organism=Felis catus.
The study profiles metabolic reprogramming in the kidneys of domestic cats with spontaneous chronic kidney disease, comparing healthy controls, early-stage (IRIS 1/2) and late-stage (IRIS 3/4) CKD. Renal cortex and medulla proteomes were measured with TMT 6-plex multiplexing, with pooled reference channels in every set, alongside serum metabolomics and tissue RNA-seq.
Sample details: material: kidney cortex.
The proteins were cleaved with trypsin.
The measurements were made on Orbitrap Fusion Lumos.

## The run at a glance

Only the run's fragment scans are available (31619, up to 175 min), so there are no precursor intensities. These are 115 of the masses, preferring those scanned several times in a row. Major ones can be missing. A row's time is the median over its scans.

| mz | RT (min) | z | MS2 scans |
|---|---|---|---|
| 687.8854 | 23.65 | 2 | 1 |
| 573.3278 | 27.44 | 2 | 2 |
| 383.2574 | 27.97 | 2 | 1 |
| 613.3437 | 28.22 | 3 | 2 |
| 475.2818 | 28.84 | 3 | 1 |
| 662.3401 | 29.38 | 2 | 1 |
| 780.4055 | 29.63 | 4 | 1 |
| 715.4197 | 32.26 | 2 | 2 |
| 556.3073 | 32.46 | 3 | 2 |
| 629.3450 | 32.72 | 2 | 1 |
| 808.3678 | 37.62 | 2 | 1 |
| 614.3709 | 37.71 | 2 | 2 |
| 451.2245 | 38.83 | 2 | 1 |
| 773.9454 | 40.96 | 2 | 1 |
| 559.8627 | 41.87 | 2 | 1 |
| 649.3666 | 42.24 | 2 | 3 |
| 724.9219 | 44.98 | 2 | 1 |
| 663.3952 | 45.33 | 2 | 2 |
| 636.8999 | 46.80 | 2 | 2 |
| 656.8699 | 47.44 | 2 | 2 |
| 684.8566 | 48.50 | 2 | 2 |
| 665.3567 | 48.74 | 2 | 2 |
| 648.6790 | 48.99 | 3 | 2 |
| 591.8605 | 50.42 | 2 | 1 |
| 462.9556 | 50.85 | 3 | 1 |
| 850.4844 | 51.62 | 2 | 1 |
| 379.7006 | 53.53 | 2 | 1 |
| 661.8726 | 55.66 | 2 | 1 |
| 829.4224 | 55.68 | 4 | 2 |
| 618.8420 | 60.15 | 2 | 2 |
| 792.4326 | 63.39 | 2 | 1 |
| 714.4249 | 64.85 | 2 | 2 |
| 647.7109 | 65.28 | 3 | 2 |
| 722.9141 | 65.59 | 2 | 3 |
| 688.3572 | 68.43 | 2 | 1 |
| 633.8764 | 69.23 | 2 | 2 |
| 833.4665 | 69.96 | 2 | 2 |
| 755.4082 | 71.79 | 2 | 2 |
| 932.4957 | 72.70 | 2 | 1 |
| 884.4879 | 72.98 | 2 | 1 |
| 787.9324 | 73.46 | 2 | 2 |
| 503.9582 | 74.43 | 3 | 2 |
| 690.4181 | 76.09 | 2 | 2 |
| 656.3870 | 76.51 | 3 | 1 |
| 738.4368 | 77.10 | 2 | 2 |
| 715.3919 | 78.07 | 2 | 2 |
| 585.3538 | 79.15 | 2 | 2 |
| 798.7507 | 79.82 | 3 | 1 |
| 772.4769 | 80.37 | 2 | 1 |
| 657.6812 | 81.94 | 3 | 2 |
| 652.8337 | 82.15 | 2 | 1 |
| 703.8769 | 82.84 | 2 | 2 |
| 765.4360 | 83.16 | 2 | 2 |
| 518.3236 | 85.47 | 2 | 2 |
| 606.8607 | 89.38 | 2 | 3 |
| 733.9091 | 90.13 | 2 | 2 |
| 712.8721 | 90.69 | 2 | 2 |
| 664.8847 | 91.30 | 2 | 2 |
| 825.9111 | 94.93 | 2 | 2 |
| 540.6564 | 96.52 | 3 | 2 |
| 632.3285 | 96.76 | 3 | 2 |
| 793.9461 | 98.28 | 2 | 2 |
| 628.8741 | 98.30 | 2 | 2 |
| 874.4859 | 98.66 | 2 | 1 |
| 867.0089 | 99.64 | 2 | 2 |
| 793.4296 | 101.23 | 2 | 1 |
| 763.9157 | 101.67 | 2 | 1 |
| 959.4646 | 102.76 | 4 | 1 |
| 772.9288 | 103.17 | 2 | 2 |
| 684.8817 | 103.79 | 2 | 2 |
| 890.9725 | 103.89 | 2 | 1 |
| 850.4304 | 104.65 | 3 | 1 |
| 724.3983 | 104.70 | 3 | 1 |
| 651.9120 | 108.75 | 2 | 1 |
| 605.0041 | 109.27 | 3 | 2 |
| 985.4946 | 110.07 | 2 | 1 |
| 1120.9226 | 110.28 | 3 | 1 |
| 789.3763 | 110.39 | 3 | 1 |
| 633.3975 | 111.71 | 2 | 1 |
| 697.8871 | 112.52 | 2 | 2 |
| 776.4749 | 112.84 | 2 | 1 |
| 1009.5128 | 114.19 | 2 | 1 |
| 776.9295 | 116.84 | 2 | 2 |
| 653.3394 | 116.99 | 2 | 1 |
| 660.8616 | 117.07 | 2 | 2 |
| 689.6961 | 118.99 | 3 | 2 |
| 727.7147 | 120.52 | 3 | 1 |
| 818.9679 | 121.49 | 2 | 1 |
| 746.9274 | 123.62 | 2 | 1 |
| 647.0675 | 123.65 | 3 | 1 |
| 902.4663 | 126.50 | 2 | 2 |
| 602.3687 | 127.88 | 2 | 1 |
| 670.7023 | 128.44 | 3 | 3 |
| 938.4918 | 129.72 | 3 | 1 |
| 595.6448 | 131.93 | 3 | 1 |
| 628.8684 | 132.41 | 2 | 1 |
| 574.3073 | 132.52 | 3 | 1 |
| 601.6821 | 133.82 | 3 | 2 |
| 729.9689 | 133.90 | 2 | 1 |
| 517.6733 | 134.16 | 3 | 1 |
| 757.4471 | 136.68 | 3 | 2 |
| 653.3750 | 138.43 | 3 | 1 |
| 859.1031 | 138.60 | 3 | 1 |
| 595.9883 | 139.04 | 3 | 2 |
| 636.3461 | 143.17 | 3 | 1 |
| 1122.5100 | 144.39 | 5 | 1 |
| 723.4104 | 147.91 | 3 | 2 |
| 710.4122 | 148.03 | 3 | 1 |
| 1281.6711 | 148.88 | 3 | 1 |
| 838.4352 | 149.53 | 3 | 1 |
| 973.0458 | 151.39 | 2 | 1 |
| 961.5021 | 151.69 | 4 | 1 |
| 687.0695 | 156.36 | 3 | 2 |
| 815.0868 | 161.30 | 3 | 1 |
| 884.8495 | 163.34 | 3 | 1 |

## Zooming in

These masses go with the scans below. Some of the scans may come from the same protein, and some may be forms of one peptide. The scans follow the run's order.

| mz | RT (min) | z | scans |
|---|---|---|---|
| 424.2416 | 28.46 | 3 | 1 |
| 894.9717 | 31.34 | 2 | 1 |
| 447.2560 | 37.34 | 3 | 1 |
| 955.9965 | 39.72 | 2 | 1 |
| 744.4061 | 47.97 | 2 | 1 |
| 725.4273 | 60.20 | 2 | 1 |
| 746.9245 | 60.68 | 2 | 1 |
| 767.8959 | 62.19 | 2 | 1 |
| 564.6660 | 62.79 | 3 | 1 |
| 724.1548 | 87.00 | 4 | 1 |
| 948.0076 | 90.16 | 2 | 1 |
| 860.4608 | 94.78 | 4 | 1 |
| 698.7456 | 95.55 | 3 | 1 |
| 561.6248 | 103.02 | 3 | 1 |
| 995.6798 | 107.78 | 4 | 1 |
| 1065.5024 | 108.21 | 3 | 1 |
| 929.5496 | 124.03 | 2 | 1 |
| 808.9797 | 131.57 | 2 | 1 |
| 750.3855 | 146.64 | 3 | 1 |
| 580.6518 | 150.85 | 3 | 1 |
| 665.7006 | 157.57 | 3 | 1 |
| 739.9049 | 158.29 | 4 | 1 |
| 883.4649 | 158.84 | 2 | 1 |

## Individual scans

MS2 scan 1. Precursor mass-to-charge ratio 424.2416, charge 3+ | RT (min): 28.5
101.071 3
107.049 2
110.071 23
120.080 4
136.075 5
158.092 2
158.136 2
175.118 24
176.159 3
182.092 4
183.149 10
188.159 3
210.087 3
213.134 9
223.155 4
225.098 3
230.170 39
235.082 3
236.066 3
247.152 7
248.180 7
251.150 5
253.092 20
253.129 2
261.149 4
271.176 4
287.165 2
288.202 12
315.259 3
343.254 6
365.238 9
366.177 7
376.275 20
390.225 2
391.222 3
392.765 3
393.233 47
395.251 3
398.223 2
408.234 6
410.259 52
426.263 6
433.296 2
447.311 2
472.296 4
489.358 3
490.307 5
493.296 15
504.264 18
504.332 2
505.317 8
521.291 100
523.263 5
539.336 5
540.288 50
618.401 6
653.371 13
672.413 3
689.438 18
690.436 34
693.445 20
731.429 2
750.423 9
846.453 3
Fragment assignments: {"imm(Q)": 101.071, "imm(H)": 110.071, "imm(Y)": 136.075, "y1-NH3": 158.092, "y1": 175.118, "y3++": 213.134, "int HI-CO": 223.155, "int DH-CO": 225.098, "intact tag": 230.170, "int HI": 251.150, "int DH": 253.092, "y2-NH3": 271.176, "y2": 288.202, "a1": 365.238, "int IDH": 366.177, "b1": 393.233, "y3-NH3": 408.234, "a2": 493.296, "b2-NH3": 504.264, "b2": 521.291, "y4-NH3": 523.263, "y4": 540.288, "y5": 653.371, "b4": 731.429, "y6": 750.423, "b5": 846.453}
Best match: [TMT6plex]-YQPIDHIR, near certain

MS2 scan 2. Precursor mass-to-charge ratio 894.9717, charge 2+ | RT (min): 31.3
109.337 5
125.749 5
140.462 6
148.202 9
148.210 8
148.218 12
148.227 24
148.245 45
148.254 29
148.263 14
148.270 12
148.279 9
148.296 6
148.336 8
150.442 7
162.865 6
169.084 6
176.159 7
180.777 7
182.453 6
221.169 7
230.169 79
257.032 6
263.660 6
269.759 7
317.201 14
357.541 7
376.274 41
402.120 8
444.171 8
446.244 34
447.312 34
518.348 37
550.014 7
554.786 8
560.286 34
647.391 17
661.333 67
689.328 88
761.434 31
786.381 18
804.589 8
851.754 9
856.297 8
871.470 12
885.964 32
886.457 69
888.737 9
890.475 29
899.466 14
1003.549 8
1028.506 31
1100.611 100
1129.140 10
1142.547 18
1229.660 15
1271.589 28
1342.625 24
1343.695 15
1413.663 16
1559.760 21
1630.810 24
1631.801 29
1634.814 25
Fragment assignments: {"intact tag": 230.169, "b1": 317.201, "y1": 376.274, "int ENEA": 444.171, "b2": 446.244, "y2": 447.312, "y3": 518.348, "b3": 560.286, "y4": 647.391, "a4": 661.333, "b4": 689.328, "y5": 761.434, "b5": 786.381, "a6": 871.470, "precursor-H2O++": 885.964, "precursor-NH3++": 886.457, "y6": 890.475, "b6": 899.466, "y7": 1003.549, "b7": 1028.506, "y8": 1100.611, "b8": 1142.547, "y9": 1229.660, "b9": 1271.589, "b10": 1342.625, "y10": 1343.695, "b11": 1413.663}
Best match: [TMT6plex]-SENEPIENEAAK[TMT6plex], near certain

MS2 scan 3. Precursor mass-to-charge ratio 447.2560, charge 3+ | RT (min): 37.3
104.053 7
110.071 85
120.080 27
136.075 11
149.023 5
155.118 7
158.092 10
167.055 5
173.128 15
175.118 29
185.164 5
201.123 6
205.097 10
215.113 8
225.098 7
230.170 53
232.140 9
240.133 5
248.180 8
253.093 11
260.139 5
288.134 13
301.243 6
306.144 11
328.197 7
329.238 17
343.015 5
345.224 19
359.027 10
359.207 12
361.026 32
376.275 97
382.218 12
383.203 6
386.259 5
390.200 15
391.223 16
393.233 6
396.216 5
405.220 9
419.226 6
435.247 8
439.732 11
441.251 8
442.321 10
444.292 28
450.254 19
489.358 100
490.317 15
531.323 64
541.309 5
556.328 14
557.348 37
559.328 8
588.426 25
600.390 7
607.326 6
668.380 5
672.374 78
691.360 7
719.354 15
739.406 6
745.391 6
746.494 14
Fragment assignments: {"imm(H)": 110.071, "y1-NH3": 158.092, "y1": 175.118, "y2-NH3": 215.113, "intact tag": 230.170, "y2": 232.140, "a1": 301.243, "y3-NH3": 328.197, "b1": 329.238, "y3": 345.224, "y7-H2O++": 383.203, "b5-H2O++": 396.216, "b5++": 405.220, "b6-H2O++": 439.732, "precursor-H2O+++": 441.251, "b2": 442.321, "y4": 444.292, "y5": 531.323, "b3": 557.348, "y6": 668.380, "b4": 672.374}
Best match: [TMT6plex]-VIDDHSVIGR, near certain

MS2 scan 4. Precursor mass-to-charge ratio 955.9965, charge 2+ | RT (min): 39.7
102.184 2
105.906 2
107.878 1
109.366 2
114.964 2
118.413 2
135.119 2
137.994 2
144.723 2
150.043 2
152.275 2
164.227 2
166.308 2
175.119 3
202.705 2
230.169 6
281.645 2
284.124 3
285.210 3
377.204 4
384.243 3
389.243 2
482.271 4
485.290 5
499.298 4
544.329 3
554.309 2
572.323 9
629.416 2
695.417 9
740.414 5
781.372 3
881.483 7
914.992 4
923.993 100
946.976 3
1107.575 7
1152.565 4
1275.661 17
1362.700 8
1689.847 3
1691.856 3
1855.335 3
Fragment assignments: {"y1": 175.119, "intact tag": 230.169, "int PEG": 284.124, "b1": 377.204, "b2-CH4SO": 384.243, "y4-NH3": 482.271, "b3-CH4SO": 485.290, "y4": 499.298, "b4-CH4SO": 572.323, "y6": 695.417, "b6-CH4SO": 740.414, "y8": 881.483, "precursor-CH4SO++": 923.993, "y10": 1107.575, "b10-CH4SO": 1152.565, "y12": 1275.661, "y13": 1362.700}
Best match: [TMT6plex]-M[Oxidation]ATSPAPEGEPVPQVR, near certain

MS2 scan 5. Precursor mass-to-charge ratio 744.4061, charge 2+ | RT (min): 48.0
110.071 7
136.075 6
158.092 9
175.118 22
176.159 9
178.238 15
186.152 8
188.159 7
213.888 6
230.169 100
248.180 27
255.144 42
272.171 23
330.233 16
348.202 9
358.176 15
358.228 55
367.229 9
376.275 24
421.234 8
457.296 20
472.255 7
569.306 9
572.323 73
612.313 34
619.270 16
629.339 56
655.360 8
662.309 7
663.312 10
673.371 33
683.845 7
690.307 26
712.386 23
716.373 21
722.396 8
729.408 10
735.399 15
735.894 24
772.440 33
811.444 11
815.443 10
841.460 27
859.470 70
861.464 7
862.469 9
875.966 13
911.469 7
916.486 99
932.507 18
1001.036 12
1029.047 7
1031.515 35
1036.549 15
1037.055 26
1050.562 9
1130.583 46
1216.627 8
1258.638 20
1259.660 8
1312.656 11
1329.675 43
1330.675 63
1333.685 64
Fragment assignments: {"imm(Y)": 136.075, "y1-NH3": 158.092, "y1": 175.118, "intact tag": 230.169, "y2-NH3": 255.144, "y2": 272.171, "a1": 330.233, "int PPY": 358.176, "b1": 358.228, "b2": 457.296, "b3": 572.323, "y5-NH3": 612.313, "y5": 629.339, "b4-H2O": 655.360, "b4": 673.371, "y6": 716.373, "precursor-H2O++": 735.399, "precursor-NH3++": 735.894, "b5": 772.440, "y7": 815.443, "b6-H2O": 841.460, "b6": 859.470, "y8": 916.486, "y9": 1031.515, "b8-NH3": 1036.549, "y10": 1130.583}
Best match: [TMT6plex]-QVDTVSPPYPR, near certain

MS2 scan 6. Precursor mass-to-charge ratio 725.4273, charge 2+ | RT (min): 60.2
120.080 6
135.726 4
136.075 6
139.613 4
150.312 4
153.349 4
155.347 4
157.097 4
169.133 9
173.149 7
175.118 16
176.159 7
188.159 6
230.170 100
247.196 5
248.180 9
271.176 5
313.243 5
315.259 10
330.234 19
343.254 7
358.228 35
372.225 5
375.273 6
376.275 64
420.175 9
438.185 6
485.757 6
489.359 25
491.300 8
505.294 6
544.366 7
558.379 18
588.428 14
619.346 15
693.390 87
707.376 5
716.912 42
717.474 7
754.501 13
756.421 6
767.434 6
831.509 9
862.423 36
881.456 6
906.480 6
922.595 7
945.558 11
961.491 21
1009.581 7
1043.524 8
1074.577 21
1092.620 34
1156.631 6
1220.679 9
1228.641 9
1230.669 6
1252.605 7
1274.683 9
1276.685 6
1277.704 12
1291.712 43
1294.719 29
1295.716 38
Fragment assignments: {"imm(F)": 120.080, "intact tag": 230.170, "a1": 330.234, "b1": 358.228, "y1": 376.275, "y2": 489.359, "b2": 505.294, "y3": 588.428, "b3": 619.346, "precursor-NH3++": 716.912, "y4": 717.474, "y5": 831.509, "b5": 862.423, "y6": 945.558, "b6": 961.491, "b7": 1074.577, "y7": 1092.620}
Best match: [TMT6plex]-QFNNEVLK[TMT6plex], near certain

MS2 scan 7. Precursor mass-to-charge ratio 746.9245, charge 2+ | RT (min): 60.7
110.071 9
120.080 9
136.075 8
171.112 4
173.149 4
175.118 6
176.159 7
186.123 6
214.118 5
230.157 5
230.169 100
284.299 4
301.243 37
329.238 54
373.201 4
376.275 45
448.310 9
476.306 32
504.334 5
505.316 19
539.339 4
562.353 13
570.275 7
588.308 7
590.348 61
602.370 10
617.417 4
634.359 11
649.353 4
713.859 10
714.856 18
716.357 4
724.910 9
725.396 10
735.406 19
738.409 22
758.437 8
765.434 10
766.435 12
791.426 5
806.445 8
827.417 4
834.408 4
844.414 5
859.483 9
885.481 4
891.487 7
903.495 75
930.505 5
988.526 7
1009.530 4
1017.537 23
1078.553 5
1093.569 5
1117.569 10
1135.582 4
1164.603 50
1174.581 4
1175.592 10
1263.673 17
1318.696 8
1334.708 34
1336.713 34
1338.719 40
Fragment assignments: {"imm(F)": 120.080, "intact tag": 230.169, "a1": 301.243, "b1": 329.238, "y1": 376.275, "a2": 448.310, "b2": 476.306, "y2": 505.316, "a3": 562.353, "b3": 590.348, "y3": 634.359, "y4": 735.406, "precursor-NH3++": 738.409, "b5": 758.437, "y5": 806.445, "b6": 859.483, "y6-H2O": 885.481, "y6": 903.495, "b7": 988.526, "y7": 1017.537, "b8": 1117.569, "y8": 1164.603}
Best match: [TMT6plex]-VFNPATEEK[TMT6plex], near certain

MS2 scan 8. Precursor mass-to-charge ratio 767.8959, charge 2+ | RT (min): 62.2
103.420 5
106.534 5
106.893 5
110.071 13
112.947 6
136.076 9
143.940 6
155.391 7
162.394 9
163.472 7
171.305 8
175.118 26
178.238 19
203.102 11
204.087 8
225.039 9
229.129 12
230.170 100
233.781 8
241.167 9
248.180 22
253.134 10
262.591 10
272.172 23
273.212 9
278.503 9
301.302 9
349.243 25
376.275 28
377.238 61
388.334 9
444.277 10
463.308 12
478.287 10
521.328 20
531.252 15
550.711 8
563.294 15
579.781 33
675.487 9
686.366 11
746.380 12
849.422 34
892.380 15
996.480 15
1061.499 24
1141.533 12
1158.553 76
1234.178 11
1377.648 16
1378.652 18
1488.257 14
Fragment assignments: {"imm(Y)": 136.076, "y1": 175.118, "y2-NH3": 229.129, "intact tag": 230.170, "a1": 349.243, "b1": 377.238, "y10++": 531.252, "y5": 563.294, "y11++": 579.781, "b4": 686.366, "y8": 849.422, "y10": 1061.499, "y11-NH3": 1141.533, "y11": 1158.553}
Best match: [TMT6plex]-FPPDNTAPYGAR, very likely

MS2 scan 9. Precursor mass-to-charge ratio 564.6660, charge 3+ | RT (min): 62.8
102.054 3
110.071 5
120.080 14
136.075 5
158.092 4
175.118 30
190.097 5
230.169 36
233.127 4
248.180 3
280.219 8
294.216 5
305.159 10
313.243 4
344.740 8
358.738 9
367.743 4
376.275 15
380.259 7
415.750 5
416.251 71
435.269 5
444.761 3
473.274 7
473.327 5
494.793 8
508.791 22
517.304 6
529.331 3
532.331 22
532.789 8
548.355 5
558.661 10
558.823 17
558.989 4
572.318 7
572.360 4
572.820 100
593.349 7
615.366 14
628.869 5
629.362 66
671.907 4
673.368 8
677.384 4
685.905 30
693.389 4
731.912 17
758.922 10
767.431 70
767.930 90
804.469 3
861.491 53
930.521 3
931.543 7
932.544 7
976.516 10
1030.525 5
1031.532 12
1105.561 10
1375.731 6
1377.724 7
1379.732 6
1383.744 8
Fragment assignments: {"imm(E)": 102.054, "imm(F)": 120.080, "y1-NH3": 158.092, "y1": 175.118, "intact tag": 230.169, "b1++": 294.216, "y2-NH3": 305.159, "b2++": 358.738, "b3++": 416.251, "y3": 435.269, "b4++": 444.761, "b5++": 473.274, "b6++": 508.791, "y4": 548.355, "precursor-H2O+++": 558.661, "precursor-NH3+++": 558.989, "b7++": 572.820, "b8++": 629.362, "b9-NH3++": 677.384, "b9++": 685.905, "y7": 804.469, "y8": 861.491, "y9": 976.516, "y10": 1105.561}
Best match: [TMT6plex]-K[TMT6plex]EDGGAQLLFR, near certain

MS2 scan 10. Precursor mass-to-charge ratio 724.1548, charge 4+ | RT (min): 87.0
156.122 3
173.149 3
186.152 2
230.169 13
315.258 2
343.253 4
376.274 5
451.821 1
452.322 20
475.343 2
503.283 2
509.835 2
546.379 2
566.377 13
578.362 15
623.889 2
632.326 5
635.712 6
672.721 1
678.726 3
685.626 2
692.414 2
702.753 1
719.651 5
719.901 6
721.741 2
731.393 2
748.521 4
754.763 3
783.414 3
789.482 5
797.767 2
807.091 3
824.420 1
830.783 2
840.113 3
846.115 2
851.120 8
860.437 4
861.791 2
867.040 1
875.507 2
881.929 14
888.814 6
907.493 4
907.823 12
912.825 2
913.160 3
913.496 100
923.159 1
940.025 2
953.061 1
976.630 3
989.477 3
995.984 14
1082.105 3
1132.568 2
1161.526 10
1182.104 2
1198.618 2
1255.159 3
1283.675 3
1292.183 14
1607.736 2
Fragment assignments: {"intact tag": 230.169, "a1": 315.258, "b1": 343.253, "y1": 376.274, "y4++": 452.322, "y2": 475.343, "b2": 503.283, "y5++": 509.835, "y3": 546.379, "y6++": 566.377, "y9+++": 578.362, "y7++": 623.889, "b3": 632.326, "y11+++": 635.712, "y12+++": 678.726, "precursor-H2O++++": 719.651, "precursor-NH3++++": 719.901, "y13+++": 721.741, "b4": 731.393, "y14+++": 754.763, "b14+++": 783.414, "b15+++": 807.091, "b10++": 824.420, "b16+++": 840.113, "y16+++": 851.120, "b5": 860.437, "y9++": 867.040, "b11++": 881.929, "y11++": 953.061, "b6": 989.477, "b13++": 995.984, "y13++": 1082.105, "b8": 1161.526}
Best match: [TMT6plex]-LC[Carbamidomethyl]EVEEGDK[TMT6plex]EDIDK[TMT6plex]AVK[TMT6plex], near certain

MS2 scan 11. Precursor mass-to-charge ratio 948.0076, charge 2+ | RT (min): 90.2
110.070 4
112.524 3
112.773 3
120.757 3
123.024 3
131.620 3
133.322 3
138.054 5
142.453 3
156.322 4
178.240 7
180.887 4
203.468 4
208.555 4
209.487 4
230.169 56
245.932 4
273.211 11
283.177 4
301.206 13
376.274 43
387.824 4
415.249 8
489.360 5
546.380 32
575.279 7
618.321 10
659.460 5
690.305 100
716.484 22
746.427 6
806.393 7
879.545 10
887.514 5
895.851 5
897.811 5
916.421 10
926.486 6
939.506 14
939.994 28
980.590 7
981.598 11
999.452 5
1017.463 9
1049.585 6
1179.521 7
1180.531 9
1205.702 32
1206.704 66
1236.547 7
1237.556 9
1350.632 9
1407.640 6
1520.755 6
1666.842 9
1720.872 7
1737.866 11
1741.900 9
Fragment assignments: {"intact tag": 230.169, "a1": 273.211, "b1": 301.206, "y1": 376.274, "b2": 415.249, "y2": 489.360, "y3": 546.380, "b3": 575.279, "y4": 659.460, "b4": 690.305, "y5": 716.484, "y6": 879.545, "y7": 980.590, "b8": 1179.521, "b8 M+1": 1180.531, "y9": 1205.702, "b9": 1236.547, "b9 M+1": 1237.556}
Best match: [TMT6plex]-ANC[Carbamidomethyl]DPQTYGIGLK[TMT6plex], near certain

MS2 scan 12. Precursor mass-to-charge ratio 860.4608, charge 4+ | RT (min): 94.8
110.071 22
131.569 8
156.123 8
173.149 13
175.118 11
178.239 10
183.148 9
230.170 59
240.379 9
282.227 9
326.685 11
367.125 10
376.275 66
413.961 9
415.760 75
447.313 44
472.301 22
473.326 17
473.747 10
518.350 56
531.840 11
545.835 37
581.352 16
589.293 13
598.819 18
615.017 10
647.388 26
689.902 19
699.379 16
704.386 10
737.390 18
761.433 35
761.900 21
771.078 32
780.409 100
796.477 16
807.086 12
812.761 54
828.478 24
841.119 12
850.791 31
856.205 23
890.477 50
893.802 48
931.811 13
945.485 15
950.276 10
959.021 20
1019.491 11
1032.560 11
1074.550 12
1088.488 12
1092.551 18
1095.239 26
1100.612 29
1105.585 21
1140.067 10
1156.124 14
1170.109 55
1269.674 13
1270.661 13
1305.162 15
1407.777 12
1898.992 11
Compared with scan 2, this peptide measures about 1649.89 Da heavier. Recurring here: that scan's y1, y2, y3, y4, y5, y6 and y8.
Fragment assignments: {"intact tag": 230.170, "y1": 376.275, "b3++": 415.760, "y2": 447.313, "b4++": 472.301, "y3": 518.350, "b5++": 545.835, "b6++": 581.352, "y4": 647.388, "b12+++": 699.379, "b8++": 704.386, "b13+++": 737.390, "y5": 761.433, "b9++": 761.900, "b14+++": 780.409, "b15+++": 812.761, "precursor-NH3++++": 856.205, "y6": 890.477, "y13++": 959.021, "y8": 1100.612, "b13++": 1105.585, "b14++": 1170.109, "y19++": 1305.162, "b8": 1407.777}
Best match: [TMT6plex]-QK[TMT6plex]DIFAMDDK[TMT6plex]SENEPIENEAAK[TMT6plex], near certain

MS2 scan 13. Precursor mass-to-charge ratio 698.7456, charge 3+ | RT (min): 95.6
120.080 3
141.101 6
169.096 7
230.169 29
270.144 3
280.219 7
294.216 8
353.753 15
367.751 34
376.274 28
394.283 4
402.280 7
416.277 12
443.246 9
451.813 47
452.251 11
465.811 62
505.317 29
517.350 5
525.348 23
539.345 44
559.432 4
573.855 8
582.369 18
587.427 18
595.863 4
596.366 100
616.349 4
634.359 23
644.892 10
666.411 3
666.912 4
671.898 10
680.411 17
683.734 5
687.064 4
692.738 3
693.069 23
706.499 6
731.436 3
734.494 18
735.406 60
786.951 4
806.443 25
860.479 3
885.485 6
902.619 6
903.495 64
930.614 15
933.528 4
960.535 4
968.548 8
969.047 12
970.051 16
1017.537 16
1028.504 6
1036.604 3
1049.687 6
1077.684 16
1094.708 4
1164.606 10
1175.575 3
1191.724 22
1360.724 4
Relative to scan 7, the neutral mass is about 601.38 Da heavier. Recurring here: scan 7's y1, y2, y3, y4, y5, y6, y7 and y8. Shifted by that mass: scan 7's b1 to 930.614 (b4 here), b2 to 1077.684 (b5 here), b3 to 1191.724 (b6 here).
Fragment assignments: {"imm(F)": 120.080, "int PA-CO": 141.101, "int PA": 169.096, "intact tag": 230.169, "int PAT": 270.144, "b1++": 294.216, "b2++": 367.751, "y1": 376.274, "b3++": 416.277, "y6-H2O++": 443.246, "y6++": 452.251, "b4++": 465.811, "y2": 505.317, "b5++": 539.345, "a1": 559.432, "b1": 587.427, "b6++": 596.366, "y3-H2O": 616.349, "y3": 634.359, "b7++": 644.892, "b8-NH3++": 671.898, "b8++": 680.411, "precursor-H2O+++": 692.738, "precursor-NH3+++": 693.069, "a2": 706.499, "b2": 734.494, "y4": 735.406, "y5": 806.443, "y6-H2O": 885.485, "a4": 902.619, "y6": 903.495, "b4": 930.614, "y7": 1017.537, "a5": 1049.687, "b5": 1077.684, "y8": 1164.606, "b6": 1191.724, "y10": 1360.724}
Best match: [TMT6plex]-K[TMT6plex]FPVFNPATEEK[TMT6plex], near certain

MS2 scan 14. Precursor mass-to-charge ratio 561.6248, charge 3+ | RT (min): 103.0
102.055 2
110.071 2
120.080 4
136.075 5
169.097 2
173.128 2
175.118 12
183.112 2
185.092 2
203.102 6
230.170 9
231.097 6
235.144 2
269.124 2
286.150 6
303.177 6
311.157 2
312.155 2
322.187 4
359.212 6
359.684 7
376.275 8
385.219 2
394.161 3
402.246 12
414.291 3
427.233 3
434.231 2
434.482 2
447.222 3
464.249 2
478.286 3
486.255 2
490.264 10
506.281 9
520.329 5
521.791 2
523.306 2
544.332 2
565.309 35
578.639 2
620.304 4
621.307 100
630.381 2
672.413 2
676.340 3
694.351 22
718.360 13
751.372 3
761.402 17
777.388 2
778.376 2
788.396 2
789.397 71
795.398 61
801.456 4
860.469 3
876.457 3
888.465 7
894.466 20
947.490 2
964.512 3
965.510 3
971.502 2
Fragment assignments: {"imm(E)": 102.055, "imm(F)": 120.080, "imm(Y)": 136.075, "int PA": 169.097, "y1": 175.118, "int TE-CO": 203.102, "intact tag": 230.170, "int TE": 231.097, "y2-NH3": 286.150, "y2": 303.177, "b1": 359.212, "y3-NH3": 385.219, "int TEY": 394.161, "y3": 402.246, "a2": 478.286, "b2": 506.281, "y4": 565.309, "b3": 621.307, "y5-H2O": 676.340, "y5": 694.351, "b4": 718.360, "a5": 761.402, "y6-H2O": 777.388, "y6-NH3": 778.376, "b5": 789.397, "y6": 795.398, "a6": 860.469, "y7-H2O": 876.457, "b6": 888.465, "y7": 894.466, "y8-H2O": 947.490, "y8": 965.510, "b7-H2O": 971.502}
Best match: [TMT6plex]-EFDPAVTEYVQR, near certain

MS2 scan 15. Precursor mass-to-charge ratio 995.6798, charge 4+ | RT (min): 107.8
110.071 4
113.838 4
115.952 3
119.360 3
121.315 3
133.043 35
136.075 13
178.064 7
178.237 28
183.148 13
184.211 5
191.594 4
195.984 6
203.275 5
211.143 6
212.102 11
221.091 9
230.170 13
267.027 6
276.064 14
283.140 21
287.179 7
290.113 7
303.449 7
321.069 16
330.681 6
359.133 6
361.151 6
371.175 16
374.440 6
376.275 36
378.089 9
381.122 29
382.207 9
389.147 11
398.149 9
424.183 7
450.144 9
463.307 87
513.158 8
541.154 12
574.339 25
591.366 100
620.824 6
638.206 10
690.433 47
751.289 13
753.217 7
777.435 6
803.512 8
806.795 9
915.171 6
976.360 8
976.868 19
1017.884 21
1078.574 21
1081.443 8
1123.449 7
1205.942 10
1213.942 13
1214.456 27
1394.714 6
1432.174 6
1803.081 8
Fragment assignments: {"imm(H)": 110.071, "imm(C(cam))": 133.043, "imm(Y)": 136.075, "int PI-CO": 183.148, "int PI": 211.143, "int PN": 212.102, "b2": 221.091, "intact tag": 230.170, "int C[Carbamidomethyl]D": 276.064, "int PNA": 283.140, "y3-H2O++": 287.179, "int C[Carbamidomethyl]C[Carbamidomethyl]": 321.069, "int TVC[Carbamidomethyl]": 361.151, "int C[Carbamidomethyl]PI": 371.175, "y1": 376.275, "int GC[Carbamidomethyl]C[Carbamidomethyl]": 378.089, "b3": 381.122, "int PNAV": 382.207, "int C[Carbamidomethyl]DL": 389.147, "y2": 463.307, "a4": 513.158, "b4": 541.154, "y3-NH3": 574.339, "y3": 591.366, "b5": 638.206, "y4": 690.433, "b6": 751.289, "y5": 803.512, "y7": 1078.574}
Best match: YGC[Carbamidomethyl]C[Carbamidomethyl]PIPNAVC[Carbamidomethyl]C[Carbamidomethyl]SDHLHC[Carbamidomethyl]C[Carbamidomethyl]PQDTVC[Carbamidomethyl]DLVQSK[TMT6plex], very likely

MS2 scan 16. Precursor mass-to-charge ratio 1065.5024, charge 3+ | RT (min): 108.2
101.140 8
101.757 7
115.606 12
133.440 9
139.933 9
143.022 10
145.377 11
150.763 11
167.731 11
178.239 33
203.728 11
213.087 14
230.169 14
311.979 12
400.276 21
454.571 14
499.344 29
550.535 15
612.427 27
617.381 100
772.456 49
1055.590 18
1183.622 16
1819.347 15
Fragment assignments: {"int PD": 213.087, "intact tag": 230.169, "b2": 400.276, "b3": 499.344, "b4": 612.427, "y4": 617.381, "b5": 772.456, "b9": 1183.622}
Best match: [TMT6plex]-AVVLC[Carbamidomethyl]PDAQSQC[Carbamidomethyl]PDGSTC[Carbamidomethyl]C[Carbamidomethyl]ELPSGK[TMT6plex], very likely

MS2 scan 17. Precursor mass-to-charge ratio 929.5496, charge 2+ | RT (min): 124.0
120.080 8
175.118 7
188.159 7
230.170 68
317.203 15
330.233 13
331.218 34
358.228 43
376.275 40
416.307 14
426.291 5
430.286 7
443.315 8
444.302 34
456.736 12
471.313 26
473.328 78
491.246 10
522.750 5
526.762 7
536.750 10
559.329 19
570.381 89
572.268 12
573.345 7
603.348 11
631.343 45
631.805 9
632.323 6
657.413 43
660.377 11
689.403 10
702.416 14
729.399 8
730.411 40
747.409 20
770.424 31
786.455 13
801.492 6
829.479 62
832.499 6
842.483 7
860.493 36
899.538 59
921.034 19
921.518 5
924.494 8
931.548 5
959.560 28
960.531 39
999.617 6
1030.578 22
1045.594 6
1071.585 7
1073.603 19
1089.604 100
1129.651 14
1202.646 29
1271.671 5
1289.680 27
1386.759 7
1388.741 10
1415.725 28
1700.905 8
Fragment assignments: {"intact tag": 230.170, "b1": 317.203, "y1": 376.275, "b2": 430.286, "y2": 473.328, "b3": 559.329, "b4": 660.377, "y4": 689.403, "b5-H2O": 729.399, "b5": 747.409, "a6": 832.499, "b6-H2O": 842.483, "b6": 860.493, "y6": 899.538, "precursor-NH3++": 921.034, "b7": 959.560}
Best match: [TMT6plex]-SLETSLVPLSEPK[TMT6plex], near certain

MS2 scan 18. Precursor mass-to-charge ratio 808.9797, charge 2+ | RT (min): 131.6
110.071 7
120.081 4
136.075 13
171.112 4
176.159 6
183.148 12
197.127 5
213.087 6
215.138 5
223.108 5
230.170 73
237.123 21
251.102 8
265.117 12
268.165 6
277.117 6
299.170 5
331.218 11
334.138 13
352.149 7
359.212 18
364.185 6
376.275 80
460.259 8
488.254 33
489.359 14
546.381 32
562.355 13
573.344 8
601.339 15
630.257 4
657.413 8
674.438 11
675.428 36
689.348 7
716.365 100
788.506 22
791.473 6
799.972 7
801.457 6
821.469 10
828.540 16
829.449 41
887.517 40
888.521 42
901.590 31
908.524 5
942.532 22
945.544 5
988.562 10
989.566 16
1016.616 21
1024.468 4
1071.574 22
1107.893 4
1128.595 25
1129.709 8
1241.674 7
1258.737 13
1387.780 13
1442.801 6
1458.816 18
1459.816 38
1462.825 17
Fragment assignments: {"int GI": 171.112, "intact tag": 230.170, "a1": 331.218, "b1": 359.212, "y1": 376.275, "a2": 460.259, "b2": 488.254, "y2": 489.359, "y3": 546.381, "a3": 573.344, "b3": 601.339, "y4-H2O": 657.413, "y4": 675.428, "b4": 716.365, "y5": 788.506, "precursor-H2O++": 799.972, "a5": 801.457, "b5": 829.449, "y6": 901.590, "b6": 942.532, "y7": 1016.616, "b7": 1071.574, "b8": 1128.595, "y8": 1129.709, "b9": 1241.674, "y9": 1258.737}
Best match: [TMT6plex]-EEIDIIEGIK[TMT6plex], near certain

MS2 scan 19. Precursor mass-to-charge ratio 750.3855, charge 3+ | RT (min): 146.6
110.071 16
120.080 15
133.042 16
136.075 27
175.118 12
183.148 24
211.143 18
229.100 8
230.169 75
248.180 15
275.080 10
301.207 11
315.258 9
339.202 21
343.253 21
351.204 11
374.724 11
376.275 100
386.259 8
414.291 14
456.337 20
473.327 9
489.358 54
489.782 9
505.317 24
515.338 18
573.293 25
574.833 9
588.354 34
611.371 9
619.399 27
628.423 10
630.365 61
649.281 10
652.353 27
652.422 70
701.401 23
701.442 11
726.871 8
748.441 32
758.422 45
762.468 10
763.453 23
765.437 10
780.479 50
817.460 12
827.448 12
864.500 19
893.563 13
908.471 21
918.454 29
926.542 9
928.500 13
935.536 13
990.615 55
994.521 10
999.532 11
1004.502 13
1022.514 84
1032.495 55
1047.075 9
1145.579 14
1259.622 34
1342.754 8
Fragment assignments: {"imm(C(cam))": 133.042, "imm(Y)": 136.075, "intact tag": 230.169, "a1": 315.258, "b1": 343.253, "y1": 376.275, "b2": 456.337, "y2": 505.317, "y3-CH4SO": 588.354, "b3": 619.399, "y3": 652.353, "y4-CH4SO": 701.442, "b4": 748.441, "y4": 765.437, "y5-CH4SO": 864.500, "b5": 908.471, "y5": 928.500, "y6-CH4SO": 935.536, "a6": 994.521, "y6": 999.532, "b6-H2O": 1004.502, "b6": 1022.514}
Best match: [TMT6plex]-LLYEC[Carbamidomethyl]NPMAYIM[Oxidation]EK[TMT6plex], near certain
Looks chimeric with: [TMT6plex]-ALTDAGC[Carbamidomethyl]NLNPLQYIK[TMT6plex] (3+, m/z 750.42): b2 414.291, y2 489.358, b3 515.338, b4 630.365, y3 652.422, b5 701.401, b6 758.422, y4 780.479, y5 893.563, b7 918.454, y6 990.615, b8 1032.495, b9 1145.579, b10 1259.622

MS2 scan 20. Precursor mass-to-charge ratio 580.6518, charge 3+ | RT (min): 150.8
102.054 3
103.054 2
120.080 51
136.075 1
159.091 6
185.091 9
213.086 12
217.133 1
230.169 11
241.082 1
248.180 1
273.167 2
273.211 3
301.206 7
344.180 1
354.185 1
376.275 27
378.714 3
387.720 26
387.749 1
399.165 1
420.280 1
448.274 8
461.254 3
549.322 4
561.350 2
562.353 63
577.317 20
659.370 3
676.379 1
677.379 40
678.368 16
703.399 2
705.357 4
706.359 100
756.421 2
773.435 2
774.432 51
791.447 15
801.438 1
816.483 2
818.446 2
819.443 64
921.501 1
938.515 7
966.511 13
Fragment assignments: {"imm(E)": 102.054, "imm(F)": 120.080, "imm(W)": 159.091, "int PD-CO": 185.091, "int PD": 213.086, "intact tag": 230.169, "y2-NH3++": 273.167, "a1": 273.211, "b1": 301.206, "y1": 376.275, "y4-H2O++": 378.714, "y4++": 387.720, "int PDW": 399.165, "a2": 420.280, "b2": 448.274, "y5++": 461.254, "a3": 549.322, "y2": 562.353, "b3": 577.317, "y3-H2O": 659.370, "y3": 677.379, "a4": 678.368, "b4": 706.359, "y4-H2O": 756.421, "y4": 774.432, "a5": 791.447, "b5-H2O": 801.438, "b5": 819.443, "y5": 921.501, "a6": 938.515, "b6": 966.511}
Best match: [TMT6plex]-AFEELFPDWK[TMT6plex], near certain

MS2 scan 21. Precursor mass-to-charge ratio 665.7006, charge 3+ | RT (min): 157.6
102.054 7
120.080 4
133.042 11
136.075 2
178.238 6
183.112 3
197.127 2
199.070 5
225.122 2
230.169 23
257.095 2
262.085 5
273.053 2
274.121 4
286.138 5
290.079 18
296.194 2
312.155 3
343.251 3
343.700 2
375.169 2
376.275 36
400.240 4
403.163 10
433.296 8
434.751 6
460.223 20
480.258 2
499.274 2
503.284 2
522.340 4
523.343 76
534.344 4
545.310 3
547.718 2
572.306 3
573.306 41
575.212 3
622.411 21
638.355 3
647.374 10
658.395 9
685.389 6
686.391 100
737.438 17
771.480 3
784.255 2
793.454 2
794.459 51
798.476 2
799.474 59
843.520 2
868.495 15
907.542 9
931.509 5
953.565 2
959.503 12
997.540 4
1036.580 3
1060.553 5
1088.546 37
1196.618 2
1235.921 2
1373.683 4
Fragment assignments: {"imm(E)": 102.054, "imm(F)": 120.080, "imm(C(cam))": 133.042, "intact tag": 230.169, "int C[Carbamidomethyl]E-CO": 262.085, "int IC[Carbamidomethyl]": 274.121, "int IGD": 286.138, "int C[Carbamidomethyl]E": 290.079, "y1": 376.275, "int IC[Carbamidomethyl]E": 403.163, "b2": 460.223, "y2": 523.343, "a3": 545.310, "b3": 573.306, "y3": 622.411, "a4": 658.395, "b4": 686.391, "y4": 737.438, "a5": 771.480, "y5": 794.459, "b5": 799.474, "y6": 907.542, "a6": 931.509, "b6": 959.503, "y7": 1036.580, "a7": 1060.553, "b7": 1088.546, "y8": 1196.618, "b10": 1373.683}
Best match: [TMT6plex]-DDLIIC[Carbamidomethyl]EIGDVFK[TMT6plex], near certain

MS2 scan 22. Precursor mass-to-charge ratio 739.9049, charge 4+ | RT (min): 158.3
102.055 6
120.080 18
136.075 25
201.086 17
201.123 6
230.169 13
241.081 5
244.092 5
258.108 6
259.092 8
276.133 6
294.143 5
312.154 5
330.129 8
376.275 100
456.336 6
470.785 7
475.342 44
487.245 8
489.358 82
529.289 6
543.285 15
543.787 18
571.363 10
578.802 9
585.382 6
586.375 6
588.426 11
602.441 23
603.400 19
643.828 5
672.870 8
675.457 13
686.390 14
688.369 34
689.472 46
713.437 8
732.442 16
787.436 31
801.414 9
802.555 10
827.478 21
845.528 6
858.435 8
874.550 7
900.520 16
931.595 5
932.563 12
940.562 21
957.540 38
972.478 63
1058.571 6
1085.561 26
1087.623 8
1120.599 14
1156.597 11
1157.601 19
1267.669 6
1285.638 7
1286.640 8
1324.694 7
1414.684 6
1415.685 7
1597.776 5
Fragment assignments: {"imm(E)": 102.055, "imm(F)": 120.080, "imm(Y)": 136.075, "intact tag": 230.169, "y1": 376.275, "y2": 475.342, "y3-NH3": 586.375, "y3": 603.400, "b4": 688.369, "y4": 732.442, "b5": 787.436, "y5": 845.528, "b6": 900.520, "y6": 932.563, "b7": 957.540, "b8": 1120.599, "b9": 1267.669, "b10": 1324.694}
Best match: [TMT6plex]-TVEEVLGYFGVNESTGLSLEQVK[TMT6plex], near certain

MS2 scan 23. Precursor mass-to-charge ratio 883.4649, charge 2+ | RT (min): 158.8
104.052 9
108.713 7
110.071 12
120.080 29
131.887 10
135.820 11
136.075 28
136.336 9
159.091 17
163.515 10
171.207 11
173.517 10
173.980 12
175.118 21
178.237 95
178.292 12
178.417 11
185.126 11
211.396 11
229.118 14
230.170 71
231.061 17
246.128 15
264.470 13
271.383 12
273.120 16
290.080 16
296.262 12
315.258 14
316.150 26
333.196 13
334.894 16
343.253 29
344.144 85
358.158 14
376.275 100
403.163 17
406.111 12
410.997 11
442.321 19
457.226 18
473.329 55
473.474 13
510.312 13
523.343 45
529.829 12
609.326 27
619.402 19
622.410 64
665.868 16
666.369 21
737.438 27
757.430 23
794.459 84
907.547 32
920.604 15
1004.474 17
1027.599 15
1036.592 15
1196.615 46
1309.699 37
Relative to scan 21, the neutral mass is about 229.16 Da lighter. Shared peaks include scan 21's y1, y2, y3, y4, y5, y6, y7 and y8. Moved by the same mass: scan 21's b2 to 231.061, b3 to 344.144, b4 to 457.226.
Fragment assignments: {"imm(F)": 120.080, "int DL": 229.118, "intact tag": 230.170, "b2": 231.061, "int C[Carbamidomethyl]E": 290.080, "a3": 316.150, "b3": 344.144, "y1": 376.275, "int IC[Carbamidomethyl]E": 403.163, "b4": 457.226, "y2": 523.343, "y3": 622.410, "y4": 737.438, "y5": 794.459, "y6": 907.547, "y7": 1036.592, "y8": 1196.615, "y9": 1309.699}
Best match: DDLIIC[Carbamidomethyl]EIGDVFK[TMT6plex], near certain

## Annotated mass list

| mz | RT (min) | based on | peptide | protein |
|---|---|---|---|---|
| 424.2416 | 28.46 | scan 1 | [TMT6plex]-YQPIDHIR | ANO10 |
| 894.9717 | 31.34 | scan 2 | [TMT6plex]-SENEPIENEAAK[TMT6plex] | SUCLG2 |
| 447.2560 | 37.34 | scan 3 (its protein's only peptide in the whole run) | [TMT6plex]-VIDDHSVIGR | EEFSEC (rests on one peptide) |
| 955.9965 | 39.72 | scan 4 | [TMT6plex]-M[Oxidation]ATSPAPEGEPVPQVR | AIFM1 |
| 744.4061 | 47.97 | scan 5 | [TMT6plex]-QVDTVSPPYPR | VTN |
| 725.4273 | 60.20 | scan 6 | [TMT6plex]-QFNNEVLK[TMT6plex] | GLIPR2 |
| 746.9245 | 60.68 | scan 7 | [TMT6plex]-VFNPATEEK[TMT6plex] | ALDH1A1 |
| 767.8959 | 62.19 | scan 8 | [TMT6plex]-FPPDNTAPYGAR | FBP1 |
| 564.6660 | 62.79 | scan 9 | [TMT6plex]-K[TMT6plex]EDGGAQLLFR | ANO10 |
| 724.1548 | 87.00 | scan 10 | [TMT6plex]-LC[Carbamidomethyl]EVEEGDK[TMT6plex]EDIDK[TMT6plex]AVK[TMT6plex] | ALDH1A1 |
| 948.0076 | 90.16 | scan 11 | [TMT6plex]-ANC[Carbamidomethyl]DPQTYGIGLK[TMT6plex] | ETFDH |
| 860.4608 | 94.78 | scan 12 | [TMT6plex]-QK[TMT6plex]DIFAMDDK[TMT6plex]SENEPIENEAAK[TMT6plex] | SUCLG2 |
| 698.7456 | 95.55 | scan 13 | [TMT6plex]-K[TMT6plex]FPVFNPATEEK[TMT6plex] | ALDH1A1 |
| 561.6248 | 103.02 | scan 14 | [TMT6plex]-EFDPAVTEYVQR | FBP1 |
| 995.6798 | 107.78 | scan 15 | YGC[Carbamidomethyl]C[Carbamidomethyl]PIPNAVC[Carbamidomethyl]C[Carbamidomethyl]SDHLHC[Carbamidomethyl]C[Carbamidomethyl]PQDTVC[Carbamidomethyl]DLVQSK[TMT6plex] | GRN |
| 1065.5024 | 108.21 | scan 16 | [TMT6plex]-AVVLC[Carbamidomethyl]PDAQSQC[Carbamidomethyl]PDGSTC[Carbamidomethyl]C[Carbamidomethyl]ELPSGK[TMT6plex] | GRN |
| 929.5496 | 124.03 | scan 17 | [TMT6plex]-SLETSLVPLSEPK[TMT6plex] | GALK1 |
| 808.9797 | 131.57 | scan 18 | [TMT6plex]-EEIDIIEGIK[TMT6plex] | SUCLG2 |
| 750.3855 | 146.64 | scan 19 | [TMT6plex]-LLYEC[Carbamidomethyl]NPMAYIM[Oxidation]EK[TMT6plex] | FBP1 |
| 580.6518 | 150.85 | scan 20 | [TMT6plex]-AFEELFPDWK[TMT6plex] | ETFDH |
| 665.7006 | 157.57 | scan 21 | [TMT6plex]-DDLIIC[Carbamidomethyl]EIGDVFK[TMT6plex] | SAMM50 |
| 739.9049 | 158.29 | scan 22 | [TMT6plex]-TVEEVLGYFGVNESTGLSLEQVK[TMT6plex] | ATP2A2 |
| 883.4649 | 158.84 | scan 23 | DDLIIC[Carbamidomethyl]EIGDVFK[TMT6plex] | SAMM50 |

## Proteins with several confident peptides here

- Scans 1 and 9: 2 peptides of Anoctamin (ANO10, A0ABI7WDH8). These scans cover residues 43-53 and 194-201 of its 732 residues.
- Scans 2, 12 and 18: 3 peptides of Succinate--CoA ligase [GDP-forming] subunit beta, mitochondrial (SUCLG2, A0ABI7W7C0). These scans cover residues 191-200 and 270-291 of its 454 residues.
- Scans 7, 10 and 13: 3 peptides of Aldehyde dehydrogenase domain-containing protein (ALDH1A1, A0ABI7Y9T4). These scans cover residues 37-65 of its 501 residues.
- Scans 8, 14 and 19: 3 peptides of Fructose-1,6-bisphosphatase 1 (FBP1, A0ABI7WF20). These scans cover residues 219-230, 233-244 and 278-291 of its 338 residues.
- Scans 11 and 20: 2 peptides of Electron transfer flavoprotein-ubiquinone oxidoreductase (ETFDH, U5Q9M7). These scans cover residues 123-132 and 264-276 of its 617 residues.
- Scans 15 and 16: 2 peptides of G-protein coupled receptors family 2 profile 1 domain-containing protein (GRN, A0ABI7ZKN1). These scans cover residues 279-334 of its 667 residues.